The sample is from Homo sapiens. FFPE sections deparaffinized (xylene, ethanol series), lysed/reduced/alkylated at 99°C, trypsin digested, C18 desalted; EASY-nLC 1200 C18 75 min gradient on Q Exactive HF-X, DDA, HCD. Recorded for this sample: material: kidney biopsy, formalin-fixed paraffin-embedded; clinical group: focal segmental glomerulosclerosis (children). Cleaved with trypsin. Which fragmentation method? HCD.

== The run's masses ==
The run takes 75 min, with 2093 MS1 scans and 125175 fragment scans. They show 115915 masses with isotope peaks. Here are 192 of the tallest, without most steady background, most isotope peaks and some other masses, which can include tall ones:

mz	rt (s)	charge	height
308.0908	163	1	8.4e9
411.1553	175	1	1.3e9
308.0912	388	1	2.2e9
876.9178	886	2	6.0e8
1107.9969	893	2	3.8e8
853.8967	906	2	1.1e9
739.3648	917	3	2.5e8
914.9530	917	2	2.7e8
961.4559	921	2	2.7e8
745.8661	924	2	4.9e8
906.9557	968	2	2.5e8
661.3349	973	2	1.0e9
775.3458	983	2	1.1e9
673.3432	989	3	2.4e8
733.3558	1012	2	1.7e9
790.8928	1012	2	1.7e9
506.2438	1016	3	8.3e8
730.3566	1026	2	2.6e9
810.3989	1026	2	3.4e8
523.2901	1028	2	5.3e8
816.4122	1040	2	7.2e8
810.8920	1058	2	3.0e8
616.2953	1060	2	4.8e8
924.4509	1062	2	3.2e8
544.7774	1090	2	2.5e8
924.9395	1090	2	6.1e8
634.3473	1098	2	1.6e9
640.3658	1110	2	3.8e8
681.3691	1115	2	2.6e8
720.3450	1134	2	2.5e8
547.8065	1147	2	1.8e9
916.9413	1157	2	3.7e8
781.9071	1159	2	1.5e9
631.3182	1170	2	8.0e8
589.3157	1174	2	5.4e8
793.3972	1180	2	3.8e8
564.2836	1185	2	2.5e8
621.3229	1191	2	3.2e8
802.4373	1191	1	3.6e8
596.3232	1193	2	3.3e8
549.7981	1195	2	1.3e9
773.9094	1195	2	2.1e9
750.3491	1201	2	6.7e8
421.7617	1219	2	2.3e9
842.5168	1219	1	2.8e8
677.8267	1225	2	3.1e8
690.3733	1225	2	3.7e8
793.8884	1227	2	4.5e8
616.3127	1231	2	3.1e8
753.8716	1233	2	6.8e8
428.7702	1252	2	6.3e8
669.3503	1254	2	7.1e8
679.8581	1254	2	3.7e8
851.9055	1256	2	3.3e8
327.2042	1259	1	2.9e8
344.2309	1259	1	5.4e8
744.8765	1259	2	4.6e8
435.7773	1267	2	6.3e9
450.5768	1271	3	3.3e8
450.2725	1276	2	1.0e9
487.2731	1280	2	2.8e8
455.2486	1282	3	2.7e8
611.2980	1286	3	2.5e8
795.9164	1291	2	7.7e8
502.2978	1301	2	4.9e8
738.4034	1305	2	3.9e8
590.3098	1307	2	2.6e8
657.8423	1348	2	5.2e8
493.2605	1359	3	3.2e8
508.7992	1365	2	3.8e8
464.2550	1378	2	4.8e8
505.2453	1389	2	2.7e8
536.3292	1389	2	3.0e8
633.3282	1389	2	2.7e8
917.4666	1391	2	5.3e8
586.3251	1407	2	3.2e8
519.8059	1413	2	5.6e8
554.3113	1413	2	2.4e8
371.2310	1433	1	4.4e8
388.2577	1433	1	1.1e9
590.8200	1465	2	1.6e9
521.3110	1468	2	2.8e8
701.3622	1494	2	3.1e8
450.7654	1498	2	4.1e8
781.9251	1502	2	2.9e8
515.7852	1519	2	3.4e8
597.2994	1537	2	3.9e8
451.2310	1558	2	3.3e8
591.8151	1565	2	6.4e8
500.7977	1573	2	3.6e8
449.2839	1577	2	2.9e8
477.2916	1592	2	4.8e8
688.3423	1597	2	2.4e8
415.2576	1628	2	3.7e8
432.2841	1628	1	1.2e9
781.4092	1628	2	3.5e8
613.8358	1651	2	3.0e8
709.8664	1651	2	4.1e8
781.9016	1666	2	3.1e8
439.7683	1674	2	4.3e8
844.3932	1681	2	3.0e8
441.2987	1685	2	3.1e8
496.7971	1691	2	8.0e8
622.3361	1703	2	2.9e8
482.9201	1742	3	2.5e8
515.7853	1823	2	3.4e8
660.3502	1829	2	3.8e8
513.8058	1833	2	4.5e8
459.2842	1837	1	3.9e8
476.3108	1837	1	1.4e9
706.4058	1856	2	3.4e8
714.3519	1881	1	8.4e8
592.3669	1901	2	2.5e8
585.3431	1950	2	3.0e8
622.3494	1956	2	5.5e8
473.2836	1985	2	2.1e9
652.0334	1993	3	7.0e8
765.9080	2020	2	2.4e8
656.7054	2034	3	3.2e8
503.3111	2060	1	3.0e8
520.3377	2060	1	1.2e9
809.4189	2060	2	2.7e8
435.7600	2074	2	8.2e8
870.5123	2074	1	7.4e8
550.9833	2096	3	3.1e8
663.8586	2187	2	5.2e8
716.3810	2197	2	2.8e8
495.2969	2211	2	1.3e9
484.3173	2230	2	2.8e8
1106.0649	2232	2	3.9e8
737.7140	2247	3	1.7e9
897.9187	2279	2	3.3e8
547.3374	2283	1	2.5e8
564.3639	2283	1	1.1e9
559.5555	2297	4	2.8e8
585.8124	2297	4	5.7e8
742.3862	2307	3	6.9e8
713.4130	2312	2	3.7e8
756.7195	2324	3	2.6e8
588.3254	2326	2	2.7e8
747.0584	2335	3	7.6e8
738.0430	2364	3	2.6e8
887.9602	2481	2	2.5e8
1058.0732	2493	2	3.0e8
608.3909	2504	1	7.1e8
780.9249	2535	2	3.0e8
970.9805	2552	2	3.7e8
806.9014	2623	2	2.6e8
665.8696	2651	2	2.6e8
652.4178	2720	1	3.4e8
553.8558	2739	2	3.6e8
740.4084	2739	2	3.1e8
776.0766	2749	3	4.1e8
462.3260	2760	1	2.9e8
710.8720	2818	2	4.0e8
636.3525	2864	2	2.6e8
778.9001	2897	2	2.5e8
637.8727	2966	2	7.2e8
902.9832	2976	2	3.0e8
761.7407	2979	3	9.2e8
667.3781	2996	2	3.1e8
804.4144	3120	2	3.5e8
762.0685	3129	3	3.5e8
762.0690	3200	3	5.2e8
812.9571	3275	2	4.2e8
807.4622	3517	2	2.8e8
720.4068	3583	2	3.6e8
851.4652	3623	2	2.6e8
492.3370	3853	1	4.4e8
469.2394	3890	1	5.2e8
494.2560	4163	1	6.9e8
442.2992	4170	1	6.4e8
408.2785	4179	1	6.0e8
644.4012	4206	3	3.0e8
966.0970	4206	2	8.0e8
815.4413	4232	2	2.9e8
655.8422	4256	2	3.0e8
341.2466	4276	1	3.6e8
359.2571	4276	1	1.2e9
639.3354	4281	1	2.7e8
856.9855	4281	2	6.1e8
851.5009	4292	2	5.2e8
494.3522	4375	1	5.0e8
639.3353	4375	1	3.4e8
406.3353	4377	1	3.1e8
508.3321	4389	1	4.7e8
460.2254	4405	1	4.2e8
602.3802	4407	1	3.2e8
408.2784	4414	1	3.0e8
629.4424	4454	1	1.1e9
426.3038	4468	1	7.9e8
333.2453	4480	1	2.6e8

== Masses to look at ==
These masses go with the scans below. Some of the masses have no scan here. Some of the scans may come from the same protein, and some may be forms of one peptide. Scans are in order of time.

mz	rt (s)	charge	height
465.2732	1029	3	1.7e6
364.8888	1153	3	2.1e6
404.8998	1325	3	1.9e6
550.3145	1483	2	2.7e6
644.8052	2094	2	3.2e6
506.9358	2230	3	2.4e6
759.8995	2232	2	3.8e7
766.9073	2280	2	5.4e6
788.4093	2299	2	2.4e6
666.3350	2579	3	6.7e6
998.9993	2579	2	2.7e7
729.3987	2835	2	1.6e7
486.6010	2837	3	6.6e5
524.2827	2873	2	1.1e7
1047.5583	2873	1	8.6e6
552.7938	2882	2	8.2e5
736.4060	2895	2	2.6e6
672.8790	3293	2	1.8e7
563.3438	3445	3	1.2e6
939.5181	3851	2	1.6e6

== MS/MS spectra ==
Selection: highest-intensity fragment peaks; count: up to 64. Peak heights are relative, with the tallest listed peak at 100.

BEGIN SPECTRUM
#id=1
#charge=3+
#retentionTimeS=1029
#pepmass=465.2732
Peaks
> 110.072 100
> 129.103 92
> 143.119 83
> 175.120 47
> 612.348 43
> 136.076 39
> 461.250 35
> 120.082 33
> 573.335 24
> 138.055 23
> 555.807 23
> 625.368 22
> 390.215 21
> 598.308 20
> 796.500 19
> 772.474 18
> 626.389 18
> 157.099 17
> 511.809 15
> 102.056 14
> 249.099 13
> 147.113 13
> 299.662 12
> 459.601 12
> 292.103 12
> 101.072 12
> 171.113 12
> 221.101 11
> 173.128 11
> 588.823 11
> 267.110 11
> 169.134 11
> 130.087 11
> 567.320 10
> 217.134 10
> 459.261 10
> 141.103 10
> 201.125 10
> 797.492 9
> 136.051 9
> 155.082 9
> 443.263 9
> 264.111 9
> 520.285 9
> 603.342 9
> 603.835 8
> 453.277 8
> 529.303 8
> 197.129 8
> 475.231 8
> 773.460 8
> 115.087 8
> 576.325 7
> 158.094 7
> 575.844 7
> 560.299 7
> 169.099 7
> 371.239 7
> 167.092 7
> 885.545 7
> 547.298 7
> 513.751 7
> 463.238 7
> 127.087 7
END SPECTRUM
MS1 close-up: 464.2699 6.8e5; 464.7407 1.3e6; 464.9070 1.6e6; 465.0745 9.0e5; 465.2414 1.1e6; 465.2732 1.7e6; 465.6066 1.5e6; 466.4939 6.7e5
First choice: GIIAK(me2)AVDHATNR, 85%
Source protein: Very long-chain specific acyl-CoA dehydrogenase, mitochondrial (ACADVL, P49748)
Fragment ions: y1 175.12, y3 390.22, y4 461.25, y5 598.31, y5²⁺ 299.66, y9²⁺ 520.29, y10²⁺ 555.81, y11²⁺ 612.35, b2 171.11, b8 796.50, y1-NH3 158.09, y10-NH3²⁺ 547.30, y11-H2O²⁺ 603.34, y11-NH3²⁺ 603.84, a2 143.12, precursor-H2O³⁺ 459.26, precursor-NH3³⁺ 459.60, immonium H 110.07

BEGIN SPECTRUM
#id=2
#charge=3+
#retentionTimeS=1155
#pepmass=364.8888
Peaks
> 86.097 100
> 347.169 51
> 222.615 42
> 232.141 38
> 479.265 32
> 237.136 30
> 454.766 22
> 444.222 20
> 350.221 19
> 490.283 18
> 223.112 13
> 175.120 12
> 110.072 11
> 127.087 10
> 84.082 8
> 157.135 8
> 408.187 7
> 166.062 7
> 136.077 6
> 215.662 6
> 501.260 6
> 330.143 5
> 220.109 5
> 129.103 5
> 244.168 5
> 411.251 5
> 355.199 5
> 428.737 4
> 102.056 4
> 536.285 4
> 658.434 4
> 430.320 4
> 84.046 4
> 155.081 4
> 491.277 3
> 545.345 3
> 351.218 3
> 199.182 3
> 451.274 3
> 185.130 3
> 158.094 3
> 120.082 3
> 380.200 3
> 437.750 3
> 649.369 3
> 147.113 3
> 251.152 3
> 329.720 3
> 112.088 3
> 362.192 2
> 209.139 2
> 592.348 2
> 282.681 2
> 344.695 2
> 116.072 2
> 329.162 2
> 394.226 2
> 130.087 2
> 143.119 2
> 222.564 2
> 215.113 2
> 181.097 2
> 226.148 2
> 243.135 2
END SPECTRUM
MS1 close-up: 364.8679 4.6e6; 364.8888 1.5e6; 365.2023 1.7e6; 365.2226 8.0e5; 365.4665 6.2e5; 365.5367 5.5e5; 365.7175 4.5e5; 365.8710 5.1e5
First choice: LASYLDK(me2)VR, 90%
Source protein: Keratin, type I cytoskeletal 10 (KRT10, P13645) (or a close relative), a common contaminant
Fragment ions: y1 175.12, y3 430.32, y3²⁺ 215.66, y4 545.35, y5 658.43, y5²⁺ 329.72, y6²⁺ 411.25, y7²⁺ 454.77, y8²⁺ 490.28, b2 185.13, y1-NH3 158.09, a2 157.14, a3 244.17, immonium L/I 86.10, immonium R-NH3 112.09, immonium Y 136.08

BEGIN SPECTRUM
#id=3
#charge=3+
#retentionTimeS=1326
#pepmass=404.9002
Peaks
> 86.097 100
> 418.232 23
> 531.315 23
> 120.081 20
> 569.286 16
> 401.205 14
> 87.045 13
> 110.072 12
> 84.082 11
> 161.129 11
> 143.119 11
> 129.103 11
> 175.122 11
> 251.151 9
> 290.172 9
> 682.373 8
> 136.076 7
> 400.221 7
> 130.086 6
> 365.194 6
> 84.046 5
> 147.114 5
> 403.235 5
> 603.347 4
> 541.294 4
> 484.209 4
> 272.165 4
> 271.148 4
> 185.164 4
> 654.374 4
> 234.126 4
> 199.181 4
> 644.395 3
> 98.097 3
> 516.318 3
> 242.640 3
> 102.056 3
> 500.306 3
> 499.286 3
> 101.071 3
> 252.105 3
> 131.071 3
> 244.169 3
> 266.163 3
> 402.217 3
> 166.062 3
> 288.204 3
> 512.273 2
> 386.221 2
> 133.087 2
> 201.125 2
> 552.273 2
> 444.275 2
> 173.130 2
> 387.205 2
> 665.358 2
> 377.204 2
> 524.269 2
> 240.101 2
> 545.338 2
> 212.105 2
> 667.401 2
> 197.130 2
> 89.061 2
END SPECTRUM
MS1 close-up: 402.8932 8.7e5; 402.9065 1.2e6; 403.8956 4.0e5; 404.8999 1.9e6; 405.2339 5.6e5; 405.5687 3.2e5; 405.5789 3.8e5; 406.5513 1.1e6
First choice: IHNFGLIQE(me)K, 90%
Source protein: Very long-chain specific acyl-CoA dehydrogenase, mitochondrial (ACADVL, P49748)
Fragment ions: y1 147.11, y2 290.17, y3 418.23, y4 531.32, y4²⁺ 266.16, y5 644.40, b2 251.15, b3 365.19, b5 569.29, b6 682.37, y1-H2O 129.10, y1-NH3 130.09, y2-H2O 272.17, y3-H2O 400.22, y3-NH3 401.21, y9-H2O²⁺ 541.29, a6 654.37, immonium Q-NH3 84.05, immonium K-NH3 84.08, immonium L/I 86.10, immonium Q 101.07, immonium H 110.07, immonium F 120.08

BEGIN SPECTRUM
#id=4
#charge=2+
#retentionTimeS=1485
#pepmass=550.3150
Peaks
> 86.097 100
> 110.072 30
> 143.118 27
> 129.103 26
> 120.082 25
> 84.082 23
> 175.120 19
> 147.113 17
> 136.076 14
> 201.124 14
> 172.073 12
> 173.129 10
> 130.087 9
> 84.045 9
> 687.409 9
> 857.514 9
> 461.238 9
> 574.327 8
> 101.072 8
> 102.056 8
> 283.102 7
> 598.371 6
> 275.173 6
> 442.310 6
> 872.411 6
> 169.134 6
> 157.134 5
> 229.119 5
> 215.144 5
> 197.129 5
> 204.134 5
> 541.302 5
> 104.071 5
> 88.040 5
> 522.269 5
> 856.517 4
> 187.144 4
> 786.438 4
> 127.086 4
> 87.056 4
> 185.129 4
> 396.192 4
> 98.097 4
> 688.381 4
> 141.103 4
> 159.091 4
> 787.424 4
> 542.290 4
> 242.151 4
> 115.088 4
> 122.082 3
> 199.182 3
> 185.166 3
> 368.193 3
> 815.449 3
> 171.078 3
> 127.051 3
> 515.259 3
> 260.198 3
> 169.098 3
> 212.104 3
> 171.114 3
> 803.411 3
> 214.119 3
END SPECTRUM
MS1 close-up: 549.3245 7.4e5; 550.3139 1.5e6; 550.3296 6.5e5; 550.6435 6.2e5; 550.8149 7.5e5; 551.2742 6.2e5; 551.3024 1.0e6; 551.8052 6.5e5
First choice: GNAGLLLGEAGK, 99%
Source protein: Very long-chain specific acyl-CoA dehydrogenase, mitochondrial (ACADVL, P49748)
Fragment ions: y1 147.11, y2 204.13, y3 275.17, y5 461.24, y6 574.33, y7 687.41, y9 857.51, b2 172.07, y1-H2O 129.10, y1-NH3 130.09, b4-NH3 283.10, b5-NH3 396.19, precursor-H2O²⁺ 541.30, int. AGL 242.15, immonium E-H2O 84.05, immonium K-NH3 84.08, immonium L/I 86.10, immonium N 87.06, immonium E 102.06

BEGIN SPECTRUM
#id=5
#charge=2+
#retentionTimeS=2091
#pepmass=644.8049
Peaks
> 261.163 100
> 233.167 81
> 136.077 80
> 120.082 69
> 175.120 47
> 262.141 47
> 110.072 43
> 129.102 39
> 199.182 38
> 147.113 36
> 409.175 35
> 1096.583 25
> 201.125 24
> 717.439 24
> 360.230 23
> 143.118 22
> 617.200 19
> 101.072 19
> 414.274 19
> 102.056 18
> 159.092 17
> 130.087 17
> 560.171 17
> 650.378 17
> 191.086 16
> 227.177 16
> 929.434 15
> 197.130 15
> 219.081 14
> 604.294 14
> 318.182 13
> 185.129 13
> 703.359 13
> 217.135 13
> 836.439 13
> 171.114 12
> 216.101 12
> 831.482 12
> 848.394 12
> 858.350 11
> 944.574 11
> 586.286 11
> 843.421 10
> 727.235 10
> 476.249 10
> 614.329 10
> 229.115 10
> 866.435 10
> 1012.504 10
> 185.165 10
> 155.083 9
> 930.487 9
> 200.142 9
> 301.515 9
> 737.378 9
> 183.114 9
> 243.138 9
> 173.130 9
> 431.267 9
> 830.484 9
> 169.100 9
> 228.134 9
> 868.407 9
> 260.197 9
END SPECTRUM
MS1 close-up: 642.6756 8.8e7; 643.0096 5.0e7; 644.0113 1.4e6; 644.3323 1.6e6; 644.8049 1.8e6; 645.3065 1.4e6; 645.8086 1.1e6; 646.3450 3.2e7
First choice: LFVALQGC(triox)M(ox)DK, 90%
Source protein: Very long-chain specific acyl-CoA dehydrogenase, mitochondrial (ACADVL, P49748)
Fragment ions: y1 147.11, y2 262.14, y3 409.18, y4 560.17, y5 617.20, b2 261.16, b3 360.23, b4 431.27, y1-H2O 129.10, y1-NH3 130.09, y6-H2O 727.24, a2 233.17, int. FVA 318.18, immonium Q 101.07, immonium F 120.08

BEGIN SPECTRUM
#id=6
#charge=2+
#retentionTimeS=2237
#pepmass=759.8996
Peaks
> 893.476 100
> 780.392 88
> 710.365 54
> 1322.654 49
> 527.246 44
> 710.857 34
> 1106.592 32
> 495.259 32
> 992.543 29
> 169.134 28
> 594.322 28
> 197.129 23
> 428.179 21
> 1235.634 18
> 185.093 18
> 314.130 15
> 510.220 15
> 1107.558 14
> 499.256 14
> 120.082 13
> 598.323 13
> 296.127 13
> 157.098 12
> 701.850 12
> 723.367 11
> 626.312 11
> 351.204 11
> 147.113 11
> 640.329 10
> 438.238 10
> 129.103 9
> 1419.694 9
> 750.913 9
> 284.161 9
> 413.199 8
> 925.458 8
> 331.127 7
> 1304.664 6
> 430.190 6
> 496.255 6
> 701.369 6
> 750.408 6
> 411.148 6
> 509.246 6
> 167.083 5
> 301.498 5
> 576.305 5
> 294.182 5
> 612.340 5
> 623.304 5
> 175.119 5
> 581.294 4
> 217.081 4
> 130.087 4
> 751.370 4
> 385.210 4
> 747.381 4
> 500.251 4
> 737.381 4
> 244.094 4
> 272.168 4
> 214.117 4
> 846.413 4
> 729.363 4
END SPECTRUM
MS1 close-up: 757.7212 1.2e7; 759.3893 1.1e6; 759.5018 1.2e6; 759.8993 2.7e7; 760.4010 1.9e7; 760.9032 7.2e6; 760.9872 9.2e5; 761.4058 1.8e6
First choice: VPSENVLGEVGSGFK, 99%
Source protein: Very long-chain specific acyl-CoA dehydrogenase, mitochondrial (ACADVL, P49748)
Fragment ions: y1 147.11, y2 294.18, y3 351.20, y4 438.24, y5 495.26, y6 594.32, y7 723.37, y8 780.39, y9 893.48, y10 992.54, y11 1106.59, y12 1235.63, y13 1322.65, y14 1419.69, y14²⁺ 710.37, b2 197.13, b3 284.16, b4 413.20, b5 527.25, b6 626.31, b9 925.46, y1-H2O 129.10, y1-NH3 130.09, y6-H2O 576.31, y13-H2O 1304.66, y14-NH3²⁺ 701.85, b5-NH3 510.22, a2 169.13, a4 385.21, a6 598.32, precursor-NH3²⁺ 751.37, int. VG 157.10, int. PS-H2O 167.08, int. PS 185.09, int. NV 214.12, int. SE 217.08, int. EN 244.09, int. SEN 331.13, int. PSEN 428.18, int. PSENVL 640.33, immonium F 120.08

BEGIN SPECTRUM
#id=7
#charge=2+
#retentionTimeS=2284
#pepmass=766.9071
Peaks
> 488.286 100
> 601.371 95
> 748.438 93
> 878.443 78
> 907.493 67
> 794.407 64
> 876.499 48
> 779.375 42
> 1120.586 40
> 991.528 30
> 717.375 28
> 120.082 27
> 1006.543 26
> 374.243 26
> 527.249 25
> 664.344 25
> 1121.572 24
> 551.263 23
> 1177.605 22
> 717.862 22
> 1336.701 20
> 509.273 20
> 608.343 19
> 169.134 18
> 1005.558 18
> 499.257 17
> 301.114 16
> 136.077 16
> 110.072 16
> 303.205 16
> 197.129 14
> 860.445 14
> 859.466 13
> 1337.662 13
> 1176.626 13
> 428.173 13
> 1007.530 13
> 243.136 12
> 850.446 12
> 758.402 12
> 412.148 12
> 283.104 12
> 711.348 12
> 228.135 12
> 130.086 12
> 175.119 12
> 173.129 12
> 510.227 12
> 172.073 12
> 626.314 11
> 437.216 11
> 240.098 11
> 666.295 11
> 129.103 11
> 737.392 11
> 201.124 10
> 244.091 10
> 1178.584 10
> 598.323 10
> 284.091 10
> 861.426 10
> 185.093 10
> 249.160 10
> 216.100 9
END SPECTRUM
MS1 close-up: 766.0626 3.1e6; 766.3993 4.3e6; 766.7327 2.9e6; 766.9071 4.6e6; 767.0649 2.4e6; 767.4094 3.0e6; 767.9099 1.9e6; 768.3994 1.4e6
First choice: unassigned

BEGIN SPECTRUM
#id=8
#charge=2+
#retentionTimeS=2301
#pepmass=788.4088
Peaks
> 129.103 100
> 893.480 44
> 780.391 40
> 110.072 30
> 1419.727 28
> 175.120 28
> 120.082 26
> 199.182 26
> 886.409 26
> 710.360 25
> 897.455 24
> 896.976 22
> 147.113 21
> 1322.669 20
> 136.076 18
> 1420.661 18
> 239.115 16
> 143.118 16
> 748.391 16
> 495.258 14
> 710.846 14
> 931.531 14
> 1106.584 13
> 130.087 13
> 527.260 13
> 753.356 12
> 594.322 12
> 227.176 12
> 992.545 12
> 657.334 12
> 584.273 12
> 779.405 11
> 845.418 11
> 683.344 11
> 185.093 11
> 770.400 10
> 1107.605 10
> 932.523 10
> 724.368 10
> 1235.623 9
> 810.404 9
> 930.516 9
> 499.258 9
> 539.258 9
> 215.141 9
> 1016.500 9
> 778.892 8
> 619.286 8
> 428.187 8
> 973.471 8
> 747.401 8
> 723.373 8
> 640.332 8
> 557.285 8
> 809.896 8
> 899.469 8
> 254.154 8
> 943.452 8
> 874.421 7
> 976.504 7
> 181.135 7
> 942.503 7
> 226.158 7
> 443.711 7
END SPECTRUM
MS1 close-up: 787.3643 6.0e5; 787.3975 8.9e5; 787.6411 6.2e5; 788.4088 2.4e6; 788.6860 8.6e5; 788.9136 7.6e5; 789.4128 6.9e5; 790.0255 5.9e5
Against scan 6, the neutral mass is about 57.02 Da heavier. The peaks in common include scan 6's y7, y8, y9, y10, y11, y12, y13 and y14²⁺. Shifted by that mass: scan 6's b2 to 254.15, b5 to 584.27, b6 to 683.34.
First choice: (cam)-VPSENVLGEVGSGFK, 85%
Source protein: Very long-chain specific acyl-CoA dehydrogenase, mitochondrial (ACADVL, P49748)
Fragment ions: y1 147.11, y5 495.26, y6 594.32, y7 723.37, y8 780.39, y9 893.48, y10 992.55, y11 1106.58, y12 1235.62, y13 1322.67, y14 1419.73, y14²⁺ 710.36, b2 254.15, b5 584.27, b6 683.34, y1-NH3 130.09, a1 129.10, a2 226.16, precursor-H2O²⁺ 779.41, int. PS 185.09, int. PSENVL 640.33, immonium F 120.08

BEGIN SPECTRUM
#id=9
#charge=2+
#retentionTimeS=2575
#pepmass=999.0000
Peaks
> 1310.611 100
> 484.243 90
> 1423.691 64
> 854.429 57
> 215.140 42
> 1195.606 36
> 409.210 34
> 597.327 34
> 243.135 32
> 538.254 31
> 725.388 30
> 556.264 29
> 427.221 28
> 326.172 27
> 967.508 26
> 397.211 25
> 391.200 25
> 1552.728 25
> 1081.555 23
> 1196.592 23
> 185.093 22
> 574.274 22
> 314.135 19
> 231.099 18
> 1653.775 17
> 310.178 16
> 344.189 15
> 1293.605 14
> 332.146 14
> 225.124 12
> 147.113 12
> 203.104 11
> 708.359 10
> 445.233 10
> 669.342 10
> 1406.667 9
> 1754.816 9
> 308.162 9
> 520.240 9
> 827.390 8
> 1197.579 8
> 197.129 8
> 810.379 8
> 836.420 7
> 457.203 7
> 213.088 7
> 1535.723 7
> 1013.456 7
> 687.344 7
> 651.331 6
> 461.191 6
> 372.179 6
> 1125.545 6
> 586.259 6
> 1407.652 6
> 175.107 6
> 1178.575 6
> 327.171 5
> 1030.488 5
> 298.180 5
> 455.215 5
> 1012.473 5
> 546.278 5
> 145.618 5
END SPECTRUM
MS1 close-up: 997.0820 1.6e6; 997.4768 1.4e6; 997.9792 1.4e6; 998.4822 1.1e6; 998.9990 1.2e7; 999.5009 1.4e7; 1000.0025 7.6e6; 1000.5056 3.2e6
First choice: ELTTEIDNNIEQISSYK, 99%
Source protein: Keratin, type I cytoskeletal 10 (KRT10, P13645) (or a close relative), a common contaminant
Fragment ions: y1 147.11, y2 310.18, y3 397.21, y4 484.24, y5 597.33, y6 725.39, y7 854.43, y8 967.51, y9 1081.56, y10 1195.61, y11 1310.61, y12 1423.69, y13 1552.73, y14 1653.78, y14²⁺ 827.39, y15 1754.82, b2 243.14, b4 445.23, b5 574.27, b6 687.34, b9 1030.49, y6-NH3 708.36, y7-H2O 836.42, y10-NH3 1178.58, y11-NH3 1293.61, y12-NH3 1406.67, y13-NH3 1535.72, b2-H2O 225.12, b3-H2O 326.17, b4-H2O 427.22, b5-H2O 556.26, b6-H2O 669.34, b9-H2O 1012.47, b9-NH3 1013.46, b10-H2O 1125.55, a2 215.14, a5 546.28, int. TT-CO 175.11, int. TT-H2O 185.09, int. TT 203.10, int. TE-H2O 213.09, int. TE 231.10, int. TTE-H2O 314.14, int. TTE 332.15, int. IDNN 457.20

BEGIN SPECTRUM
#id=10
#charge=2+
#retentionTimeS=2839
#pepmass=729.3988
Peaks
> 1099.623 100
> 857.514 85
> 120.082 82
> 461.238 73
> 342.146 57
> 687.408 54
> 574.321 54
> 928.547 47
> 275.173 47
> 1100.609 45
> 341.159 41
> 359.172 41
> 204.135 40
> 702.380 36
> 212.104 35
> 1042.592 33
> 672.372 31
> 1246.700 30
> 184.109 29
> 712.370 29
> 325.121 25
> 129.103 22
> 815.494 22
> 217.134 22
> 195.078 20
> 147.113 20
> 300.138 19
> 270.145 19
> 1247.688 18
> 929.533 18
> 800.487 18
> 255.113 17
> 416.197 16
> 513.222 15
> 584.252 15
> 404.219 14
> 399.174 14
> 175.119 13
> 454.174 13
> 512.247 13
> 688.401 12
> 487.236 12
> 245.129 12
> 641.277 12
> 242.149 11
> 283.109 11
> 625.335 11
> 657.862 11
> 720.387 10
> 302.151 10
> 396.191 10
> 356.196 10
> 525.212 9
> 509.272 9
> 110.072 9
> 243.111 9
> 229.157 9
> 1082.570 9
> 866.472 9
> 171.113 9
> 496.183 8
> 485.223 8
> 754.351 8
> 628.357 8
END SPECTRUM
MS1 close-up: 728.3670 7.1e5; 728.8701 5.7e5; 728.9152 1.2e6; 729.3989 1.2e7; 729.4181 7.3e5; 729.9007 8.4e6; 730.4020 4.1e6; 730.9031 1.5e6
Relative to scan 4, this peptide measures about 358.17 Da heavier. Recurring here: that scan's y1, y2, y3, y5, y6, y7 and y9.
First choice: NPFGNAGLLLGEAGK, 99%
Source protein: Very long-chain specific acyl-CoA dehydrogenase, mitochondrial (ACADVL, P49748)
Fragment ions: y1 147.11, y2 204.14, y3 275.17, y4 404.22, y5 461.24, y6 574.32, y7 687.41, y8 800.49, y9 857.51, y10 928.55, y11 1042.59, y12 1099.62, y13 1246.70, y14²⁺ 672.37, b2 212.10, b3 359.17, b4 416.20, y1-H2O 129.10, y12-NH3 1082.57, b2-NH3 195.08, b3-H2O 341.16, b3-NH3 342.15, b4-NH3 399.17, b5-NH3 513.22, b6-NH3 584.25, b7-NH3 641.28, b8-NH3 754.35, b9-H2O 866.47, a2 184.11, precursor-H2O²⁺ 720.39, int. GL 171.11, int. PF-CO 217.13, int. AGL 242.15, int. GNA 243.11, int. PF 245.13, int. PFG 302.15, int. NAGL 356.20, int. PFGNA 487.24, immonium F 120.08

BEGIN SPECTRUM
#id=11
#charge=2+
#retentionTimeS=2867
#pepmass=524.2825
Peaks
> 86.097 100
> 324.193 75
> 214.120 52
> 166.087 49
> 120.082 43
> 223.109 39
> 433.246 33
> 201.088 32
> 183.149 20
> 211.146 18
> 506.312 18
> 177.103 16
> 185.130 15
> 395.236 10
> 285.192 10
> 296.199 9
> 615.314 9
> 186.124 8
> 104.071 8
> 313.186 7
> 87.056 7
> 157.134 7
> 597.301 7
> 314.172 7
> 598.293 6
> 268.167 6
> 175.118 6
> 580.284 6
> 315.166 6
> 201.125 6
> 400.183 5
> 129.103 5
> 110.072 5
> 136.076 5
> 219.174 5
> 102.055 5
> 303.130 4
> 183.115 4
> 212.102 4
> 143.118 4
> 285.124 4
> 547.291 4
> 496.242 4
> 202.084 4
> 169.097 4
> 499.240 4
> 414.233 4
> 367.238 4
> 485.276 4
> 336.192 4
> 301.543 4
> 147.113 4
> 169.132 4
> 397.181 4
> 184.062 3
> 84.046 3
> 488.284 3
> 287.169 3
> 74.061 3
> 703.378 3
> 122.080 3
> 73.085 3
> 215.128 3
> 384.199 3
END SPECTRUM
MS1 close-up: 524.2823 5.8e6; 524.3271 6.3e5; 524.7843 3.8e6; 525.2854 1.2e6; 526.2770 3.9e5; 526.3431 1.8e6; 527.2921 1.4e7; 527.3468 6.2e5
First choice: GGVVTSNPLGF, 99%
Source protein: Very long-chain specific acyl-CoA dehydrogenase, mitochondrial (ACADVL, P49748)
Fragment ions: y1 166.09, y2 223.11, y3 336.19, y4 433.25, y5 547.29, b3 214.12, b4 313.19, b5 414.23, b7 615.31, b7-H2O 597.30, a2 87.06, a3 186.12, a4 285.19, int. VT-H2O 183.12, int. PL-CO 183.15, int. VT 201.13, int. SN 202.08, int. PL 211.15, int. NP 212.10, int. PLG 268.17, int. TSN 303.13, int. TSNP 400.18, immonium T 74.06, immonium L/I 86.10, immonium F 120.08

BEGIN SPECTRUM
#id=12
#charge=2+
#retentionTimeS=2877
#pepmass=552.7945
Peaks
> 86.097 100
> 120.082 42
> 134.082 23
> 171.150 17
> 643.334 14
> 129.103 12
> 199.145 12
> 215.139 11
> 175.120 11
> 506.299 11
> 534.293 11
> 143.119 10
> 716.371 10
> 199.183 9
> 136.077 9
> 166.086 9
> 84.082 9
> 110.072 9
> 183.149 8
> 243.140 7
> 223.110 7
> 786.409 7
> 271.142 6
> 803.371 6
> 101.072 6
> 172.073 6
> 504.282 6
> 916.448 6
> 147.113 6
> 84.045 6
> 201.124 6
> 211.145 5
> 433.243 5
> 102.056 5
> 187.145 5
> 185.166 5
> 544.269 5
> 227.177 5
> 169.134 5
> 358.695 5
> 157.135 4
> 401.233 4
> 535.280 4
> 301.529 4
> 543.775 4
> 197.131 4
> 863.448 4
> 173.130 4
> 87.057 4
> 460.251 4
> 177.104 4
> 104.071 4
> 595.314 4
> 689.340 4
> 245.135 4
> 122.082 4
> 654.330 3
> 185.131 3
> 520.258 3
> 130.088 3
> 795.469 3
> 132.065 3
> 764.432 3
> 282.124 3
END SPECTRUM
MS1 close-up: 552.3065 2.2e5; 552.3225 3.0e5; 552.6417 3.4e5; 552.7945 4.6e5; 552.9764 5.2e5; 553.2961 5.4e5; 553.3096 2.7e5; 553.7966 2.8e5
First choice: (cam)-GGVVTSNPLGF, 45%
Source protein: Very long-chain specific acyl-CoA dehydrogenase, mitochondrial (ACADVL, P49748), if the peptide is right
Fragment ions: y1 166.09, y2 223.11, y4 433.24, b2 172.07, b3 271.14, b7-H2O 654.33, a1 87.06, precursor-H2O²⁺ 543.78, precursor-NH3²⁺ 544.27, immonium L/I 86.10, immonium F 120.08

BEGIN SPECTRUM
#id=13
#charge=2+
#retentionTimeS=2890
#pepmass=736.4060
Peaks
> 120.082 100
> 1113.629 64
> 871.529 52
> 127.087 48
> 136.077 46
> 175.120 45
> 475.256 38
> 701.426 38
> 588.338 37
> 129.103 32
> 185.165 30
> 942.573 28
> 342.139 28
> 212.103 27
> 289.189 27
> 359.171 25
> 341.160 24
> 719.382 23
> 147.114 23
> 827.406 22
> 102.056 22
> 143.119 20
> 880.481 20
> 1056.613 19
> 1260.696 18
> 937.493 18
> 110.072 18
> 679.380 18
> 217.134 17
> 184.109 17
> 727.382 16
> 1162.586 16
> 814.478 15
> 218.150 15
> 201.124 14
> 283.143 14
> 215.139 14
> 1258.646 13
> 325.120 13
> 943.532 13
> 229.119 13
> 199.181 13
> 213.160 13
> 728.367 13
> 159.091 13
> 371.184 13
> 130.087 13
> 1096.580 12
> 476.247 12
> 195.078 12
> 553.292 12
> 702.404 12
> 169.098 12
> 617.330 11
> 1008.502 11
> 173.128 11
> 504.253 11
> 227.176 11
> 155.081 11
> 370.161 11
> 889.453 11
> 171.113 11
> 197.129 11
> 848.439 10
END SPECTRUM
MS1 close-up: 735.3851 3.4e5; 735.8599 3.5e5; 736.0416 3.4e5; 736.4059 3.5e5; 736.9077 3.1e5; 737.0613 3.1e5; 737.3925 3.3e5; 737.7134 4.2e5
First choice: not identified

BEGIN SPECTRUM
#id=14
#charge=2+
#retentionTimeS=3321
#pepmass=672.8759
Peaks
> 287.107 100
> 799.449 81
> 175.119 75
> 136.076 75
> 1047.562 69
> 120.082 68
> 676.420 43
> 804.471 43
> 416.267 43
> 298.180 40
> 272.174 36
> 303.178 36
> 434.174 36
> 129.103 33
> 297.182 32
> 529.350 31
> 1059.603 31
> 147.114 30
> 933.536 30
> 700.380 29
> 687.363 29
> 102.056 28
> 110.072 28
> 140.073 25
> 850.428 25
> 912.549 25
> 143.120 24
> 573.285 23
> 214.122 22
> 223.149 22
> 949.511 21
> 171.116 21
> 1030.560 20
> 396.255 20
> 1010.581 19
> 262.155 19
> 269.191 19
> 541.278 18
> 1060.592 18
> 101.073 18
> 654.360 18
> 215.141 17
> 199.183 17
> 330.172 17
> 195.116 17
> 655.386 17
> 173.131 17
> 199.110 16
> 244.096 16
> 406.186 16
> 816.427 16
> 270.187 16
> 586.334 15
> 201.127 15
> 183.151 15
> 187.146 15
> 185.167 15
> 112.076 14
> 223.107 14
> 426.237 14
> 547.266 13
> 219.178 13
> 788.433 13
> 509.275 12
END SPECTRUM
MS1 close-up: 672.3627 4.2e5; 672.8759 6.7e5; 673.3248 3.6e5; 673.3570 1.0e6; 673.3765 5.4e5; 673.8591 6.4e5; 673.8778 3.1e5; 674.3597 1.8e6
First choice: (fo)-GIVNEQFLLQR, 80%
Source protein: Very long-chain specific acyl-CoA dehydrogenase, mitochondrial (ACADVL, P49748), if the peptide is right
Fragment ions: y1 175.12, y2 303.18, y3 416.27, y4 529.35, y5 676.42, y6 804.47, y7 933.54, y8 1047.56, b2 199.11, b3 298.18, y8-NH3 1030.56, a2 171.12, a3 270.19, immonium Q 101.07, immonium E 102.06, immonium F 120.08

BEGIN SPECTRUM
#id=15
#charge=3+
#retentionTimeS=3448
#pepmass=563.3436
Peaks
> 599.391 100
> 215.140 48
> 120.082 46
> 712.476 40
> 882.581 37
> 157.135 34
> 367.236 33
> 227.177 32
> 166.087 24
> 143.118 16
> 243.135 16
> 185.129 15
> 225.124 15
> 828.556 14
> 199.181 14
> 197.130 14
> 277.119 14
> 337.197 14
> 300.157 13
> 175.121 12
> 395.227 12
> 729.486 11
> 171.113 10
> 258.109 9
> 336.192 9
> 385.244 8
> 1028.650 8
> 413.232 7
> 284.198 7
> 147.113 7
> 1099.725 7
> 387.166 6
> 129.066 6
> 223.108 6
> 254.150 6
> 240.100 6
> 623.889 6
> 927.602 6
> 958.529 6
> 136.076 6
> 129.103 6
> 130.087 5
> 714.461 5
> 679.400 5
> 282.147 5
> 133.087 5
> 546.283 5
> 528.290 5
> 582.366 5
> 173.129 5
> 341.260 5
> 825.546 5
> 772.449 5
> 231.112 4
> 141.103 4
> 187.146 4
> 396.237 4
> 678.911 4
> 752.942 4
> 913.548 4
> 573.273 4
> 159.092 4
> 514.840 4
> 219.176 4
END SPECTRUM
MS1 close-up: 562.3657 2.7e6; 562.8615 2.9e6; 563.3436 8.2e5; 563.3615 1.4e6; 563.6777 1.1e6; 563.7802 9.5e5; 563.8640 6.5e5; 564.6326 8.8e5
First choice: ALEQFATVVEAK(me2)LIK, 70%
Source protein: Very long-chain specific acyl-CoA dehydrogenase, mitochondrial (ACADVL, P49748), if the peptide is right
Fragment ions: y1 147.11, y3²⁺ 187.15, y6 729.49, y7 828.56, y9²⁺ 514.84, y10 1099.73, y11²⁺ 623.89, b2 185.13, y1-H2O 129.10, y1-NH3 130.09, y12-H2O²⁺ 678.91, y12-NH3²⁺ 679.40, a2 157.14, int. VEA-H2O 282.15, int. VEA 300.16, immonium F 120.08

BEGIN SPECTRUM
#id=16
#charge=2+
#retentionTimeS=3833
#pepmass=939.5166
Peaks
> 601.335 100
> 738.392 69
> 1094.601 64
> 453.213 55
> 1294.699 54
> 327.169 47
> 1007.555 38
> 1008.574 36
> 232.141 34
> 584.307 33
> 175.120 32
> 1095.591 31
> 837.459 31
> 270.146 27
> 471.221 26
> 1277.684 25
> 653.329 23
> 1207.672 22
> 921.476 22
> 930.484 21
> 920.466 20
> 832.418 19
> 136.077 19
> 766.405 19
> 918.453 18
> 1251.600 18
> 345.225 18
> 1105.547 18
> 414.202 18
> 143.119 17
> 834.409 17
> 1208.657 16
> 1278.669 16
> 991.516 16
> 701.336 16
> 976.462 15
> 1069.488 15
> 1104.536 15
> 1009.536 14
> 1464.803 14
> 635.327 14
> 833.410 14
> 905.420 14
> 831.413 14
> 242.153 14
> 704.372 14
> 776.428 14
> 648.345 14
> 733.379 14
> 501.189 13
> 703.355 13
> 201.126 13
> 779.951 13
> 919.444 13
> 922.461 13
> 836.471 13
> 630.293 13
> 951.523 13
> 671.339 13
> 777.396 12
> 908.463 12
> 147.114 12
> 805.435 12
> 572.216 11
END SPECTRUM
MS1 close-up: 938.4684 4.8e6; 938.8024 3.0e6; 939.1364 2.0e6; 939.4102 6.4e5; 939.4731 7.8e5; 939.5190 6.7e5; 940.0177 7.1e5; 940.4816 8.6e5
First choice: (fo)-AGLGSGLSLSGLVHPELSR, 90%
Source protein: Very long-chain specific acyl-CoA dehydrogenase, mitochondrial (ACADVL, P49748)
Fragment ions: y1 175.12, y5 601.34, y6 738.39, y7 837.46, y9 1007.56, y10 1094.60, y11 1207.67, y12 1294.70, y14 1464.80, y15²⁺ 776.43, b3 270.15, b4 327.17, b5 414.20, b6 471.22, b7 584.31, b8 671.34, b14 1277.68, b6-H2O 453.21, b8-H2O 653.33, b9-H2O 766.41, a3 242.15, precursor-H2O²⁺ 930.48, int. LS 201.13

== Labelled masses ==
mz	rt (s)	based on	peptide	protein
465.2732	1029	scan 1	GIIAK(me2)AVDHATNR	ACADVL
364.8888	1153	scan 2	LASYLDK(me2)VR	KRT10 (or a close relative), a contaminant
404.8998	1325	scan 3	IHNFGLIQE(me)K	ACADVL
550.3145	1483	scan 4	GNAGLLLGEAGK	ACADVL
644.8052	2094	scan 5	LFVALQGC(triox)M(ox)DK	ACADVL
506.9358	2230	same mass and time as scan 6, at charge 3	VPSENVLGEVGSGFK	ACADVL
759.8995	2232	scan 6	VPSENVLGEVGSGFK	ACADVL
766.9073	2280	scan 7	unknown	-
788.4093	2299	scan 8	(cam)-VPSENVLGEVGSGFK	ACADVL
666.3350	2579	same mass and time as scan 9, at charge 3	ELTTEIDNNIEQISSYK	KRT10 (or a close relative), a contaminant
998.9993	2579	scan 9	ELTTEIDNNIEQISSYK	KRT10 (or a close relative), a contaminant
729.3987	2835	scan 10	NPFGNAGLLLGEAGK	ACADVL
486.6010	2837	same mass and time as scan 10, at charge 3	NPFGNAGLLLGEAGK	ACADVL
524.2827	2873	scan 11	GGVVTSNPLGF	ACADVL
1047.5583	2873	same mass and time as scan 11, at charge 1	GGVVTSNPLGF	ACADVL
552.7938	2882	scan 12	(cam)-GGVVTSNPLGF (only a guess)	ACADVL, if the peptide is right
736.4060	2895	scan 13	unknown	-
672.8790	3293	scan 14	(fo)-GIVNEQFLLQR (uncertain)	ACADVL, if the peptide is right
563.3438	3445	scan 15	ALEQFATVVEAK(me2)LIK (uncertain)	ACADVL, if the peptide is right
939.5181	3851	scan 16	(fo)-AGLGSGLSLSGLVHPELSR	ACADVL

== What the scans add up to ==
- Scans 1, 3, 4, 5, 6, 8, 10, 11 and 16: 8 peptides of Very long-chain specific acyl-CoA dehydrogenase, mitochondrial (ACADVL, P49748). These scans cover residues 317-331, 354-366, 373-382, 470-480, 493-507, 513-531 and 645-655 of its 655 residues. Scans 12, 14 and 15 may belong here too.
- Scans 2 and 9: 2 peptides of Keratin, type I cytoskeletal 10 (KRT10, P13645), a common contaminant. These scans cover residues 157-165 and 346-362 of its 584 residues. 1 of the peptides could also come from a close relative.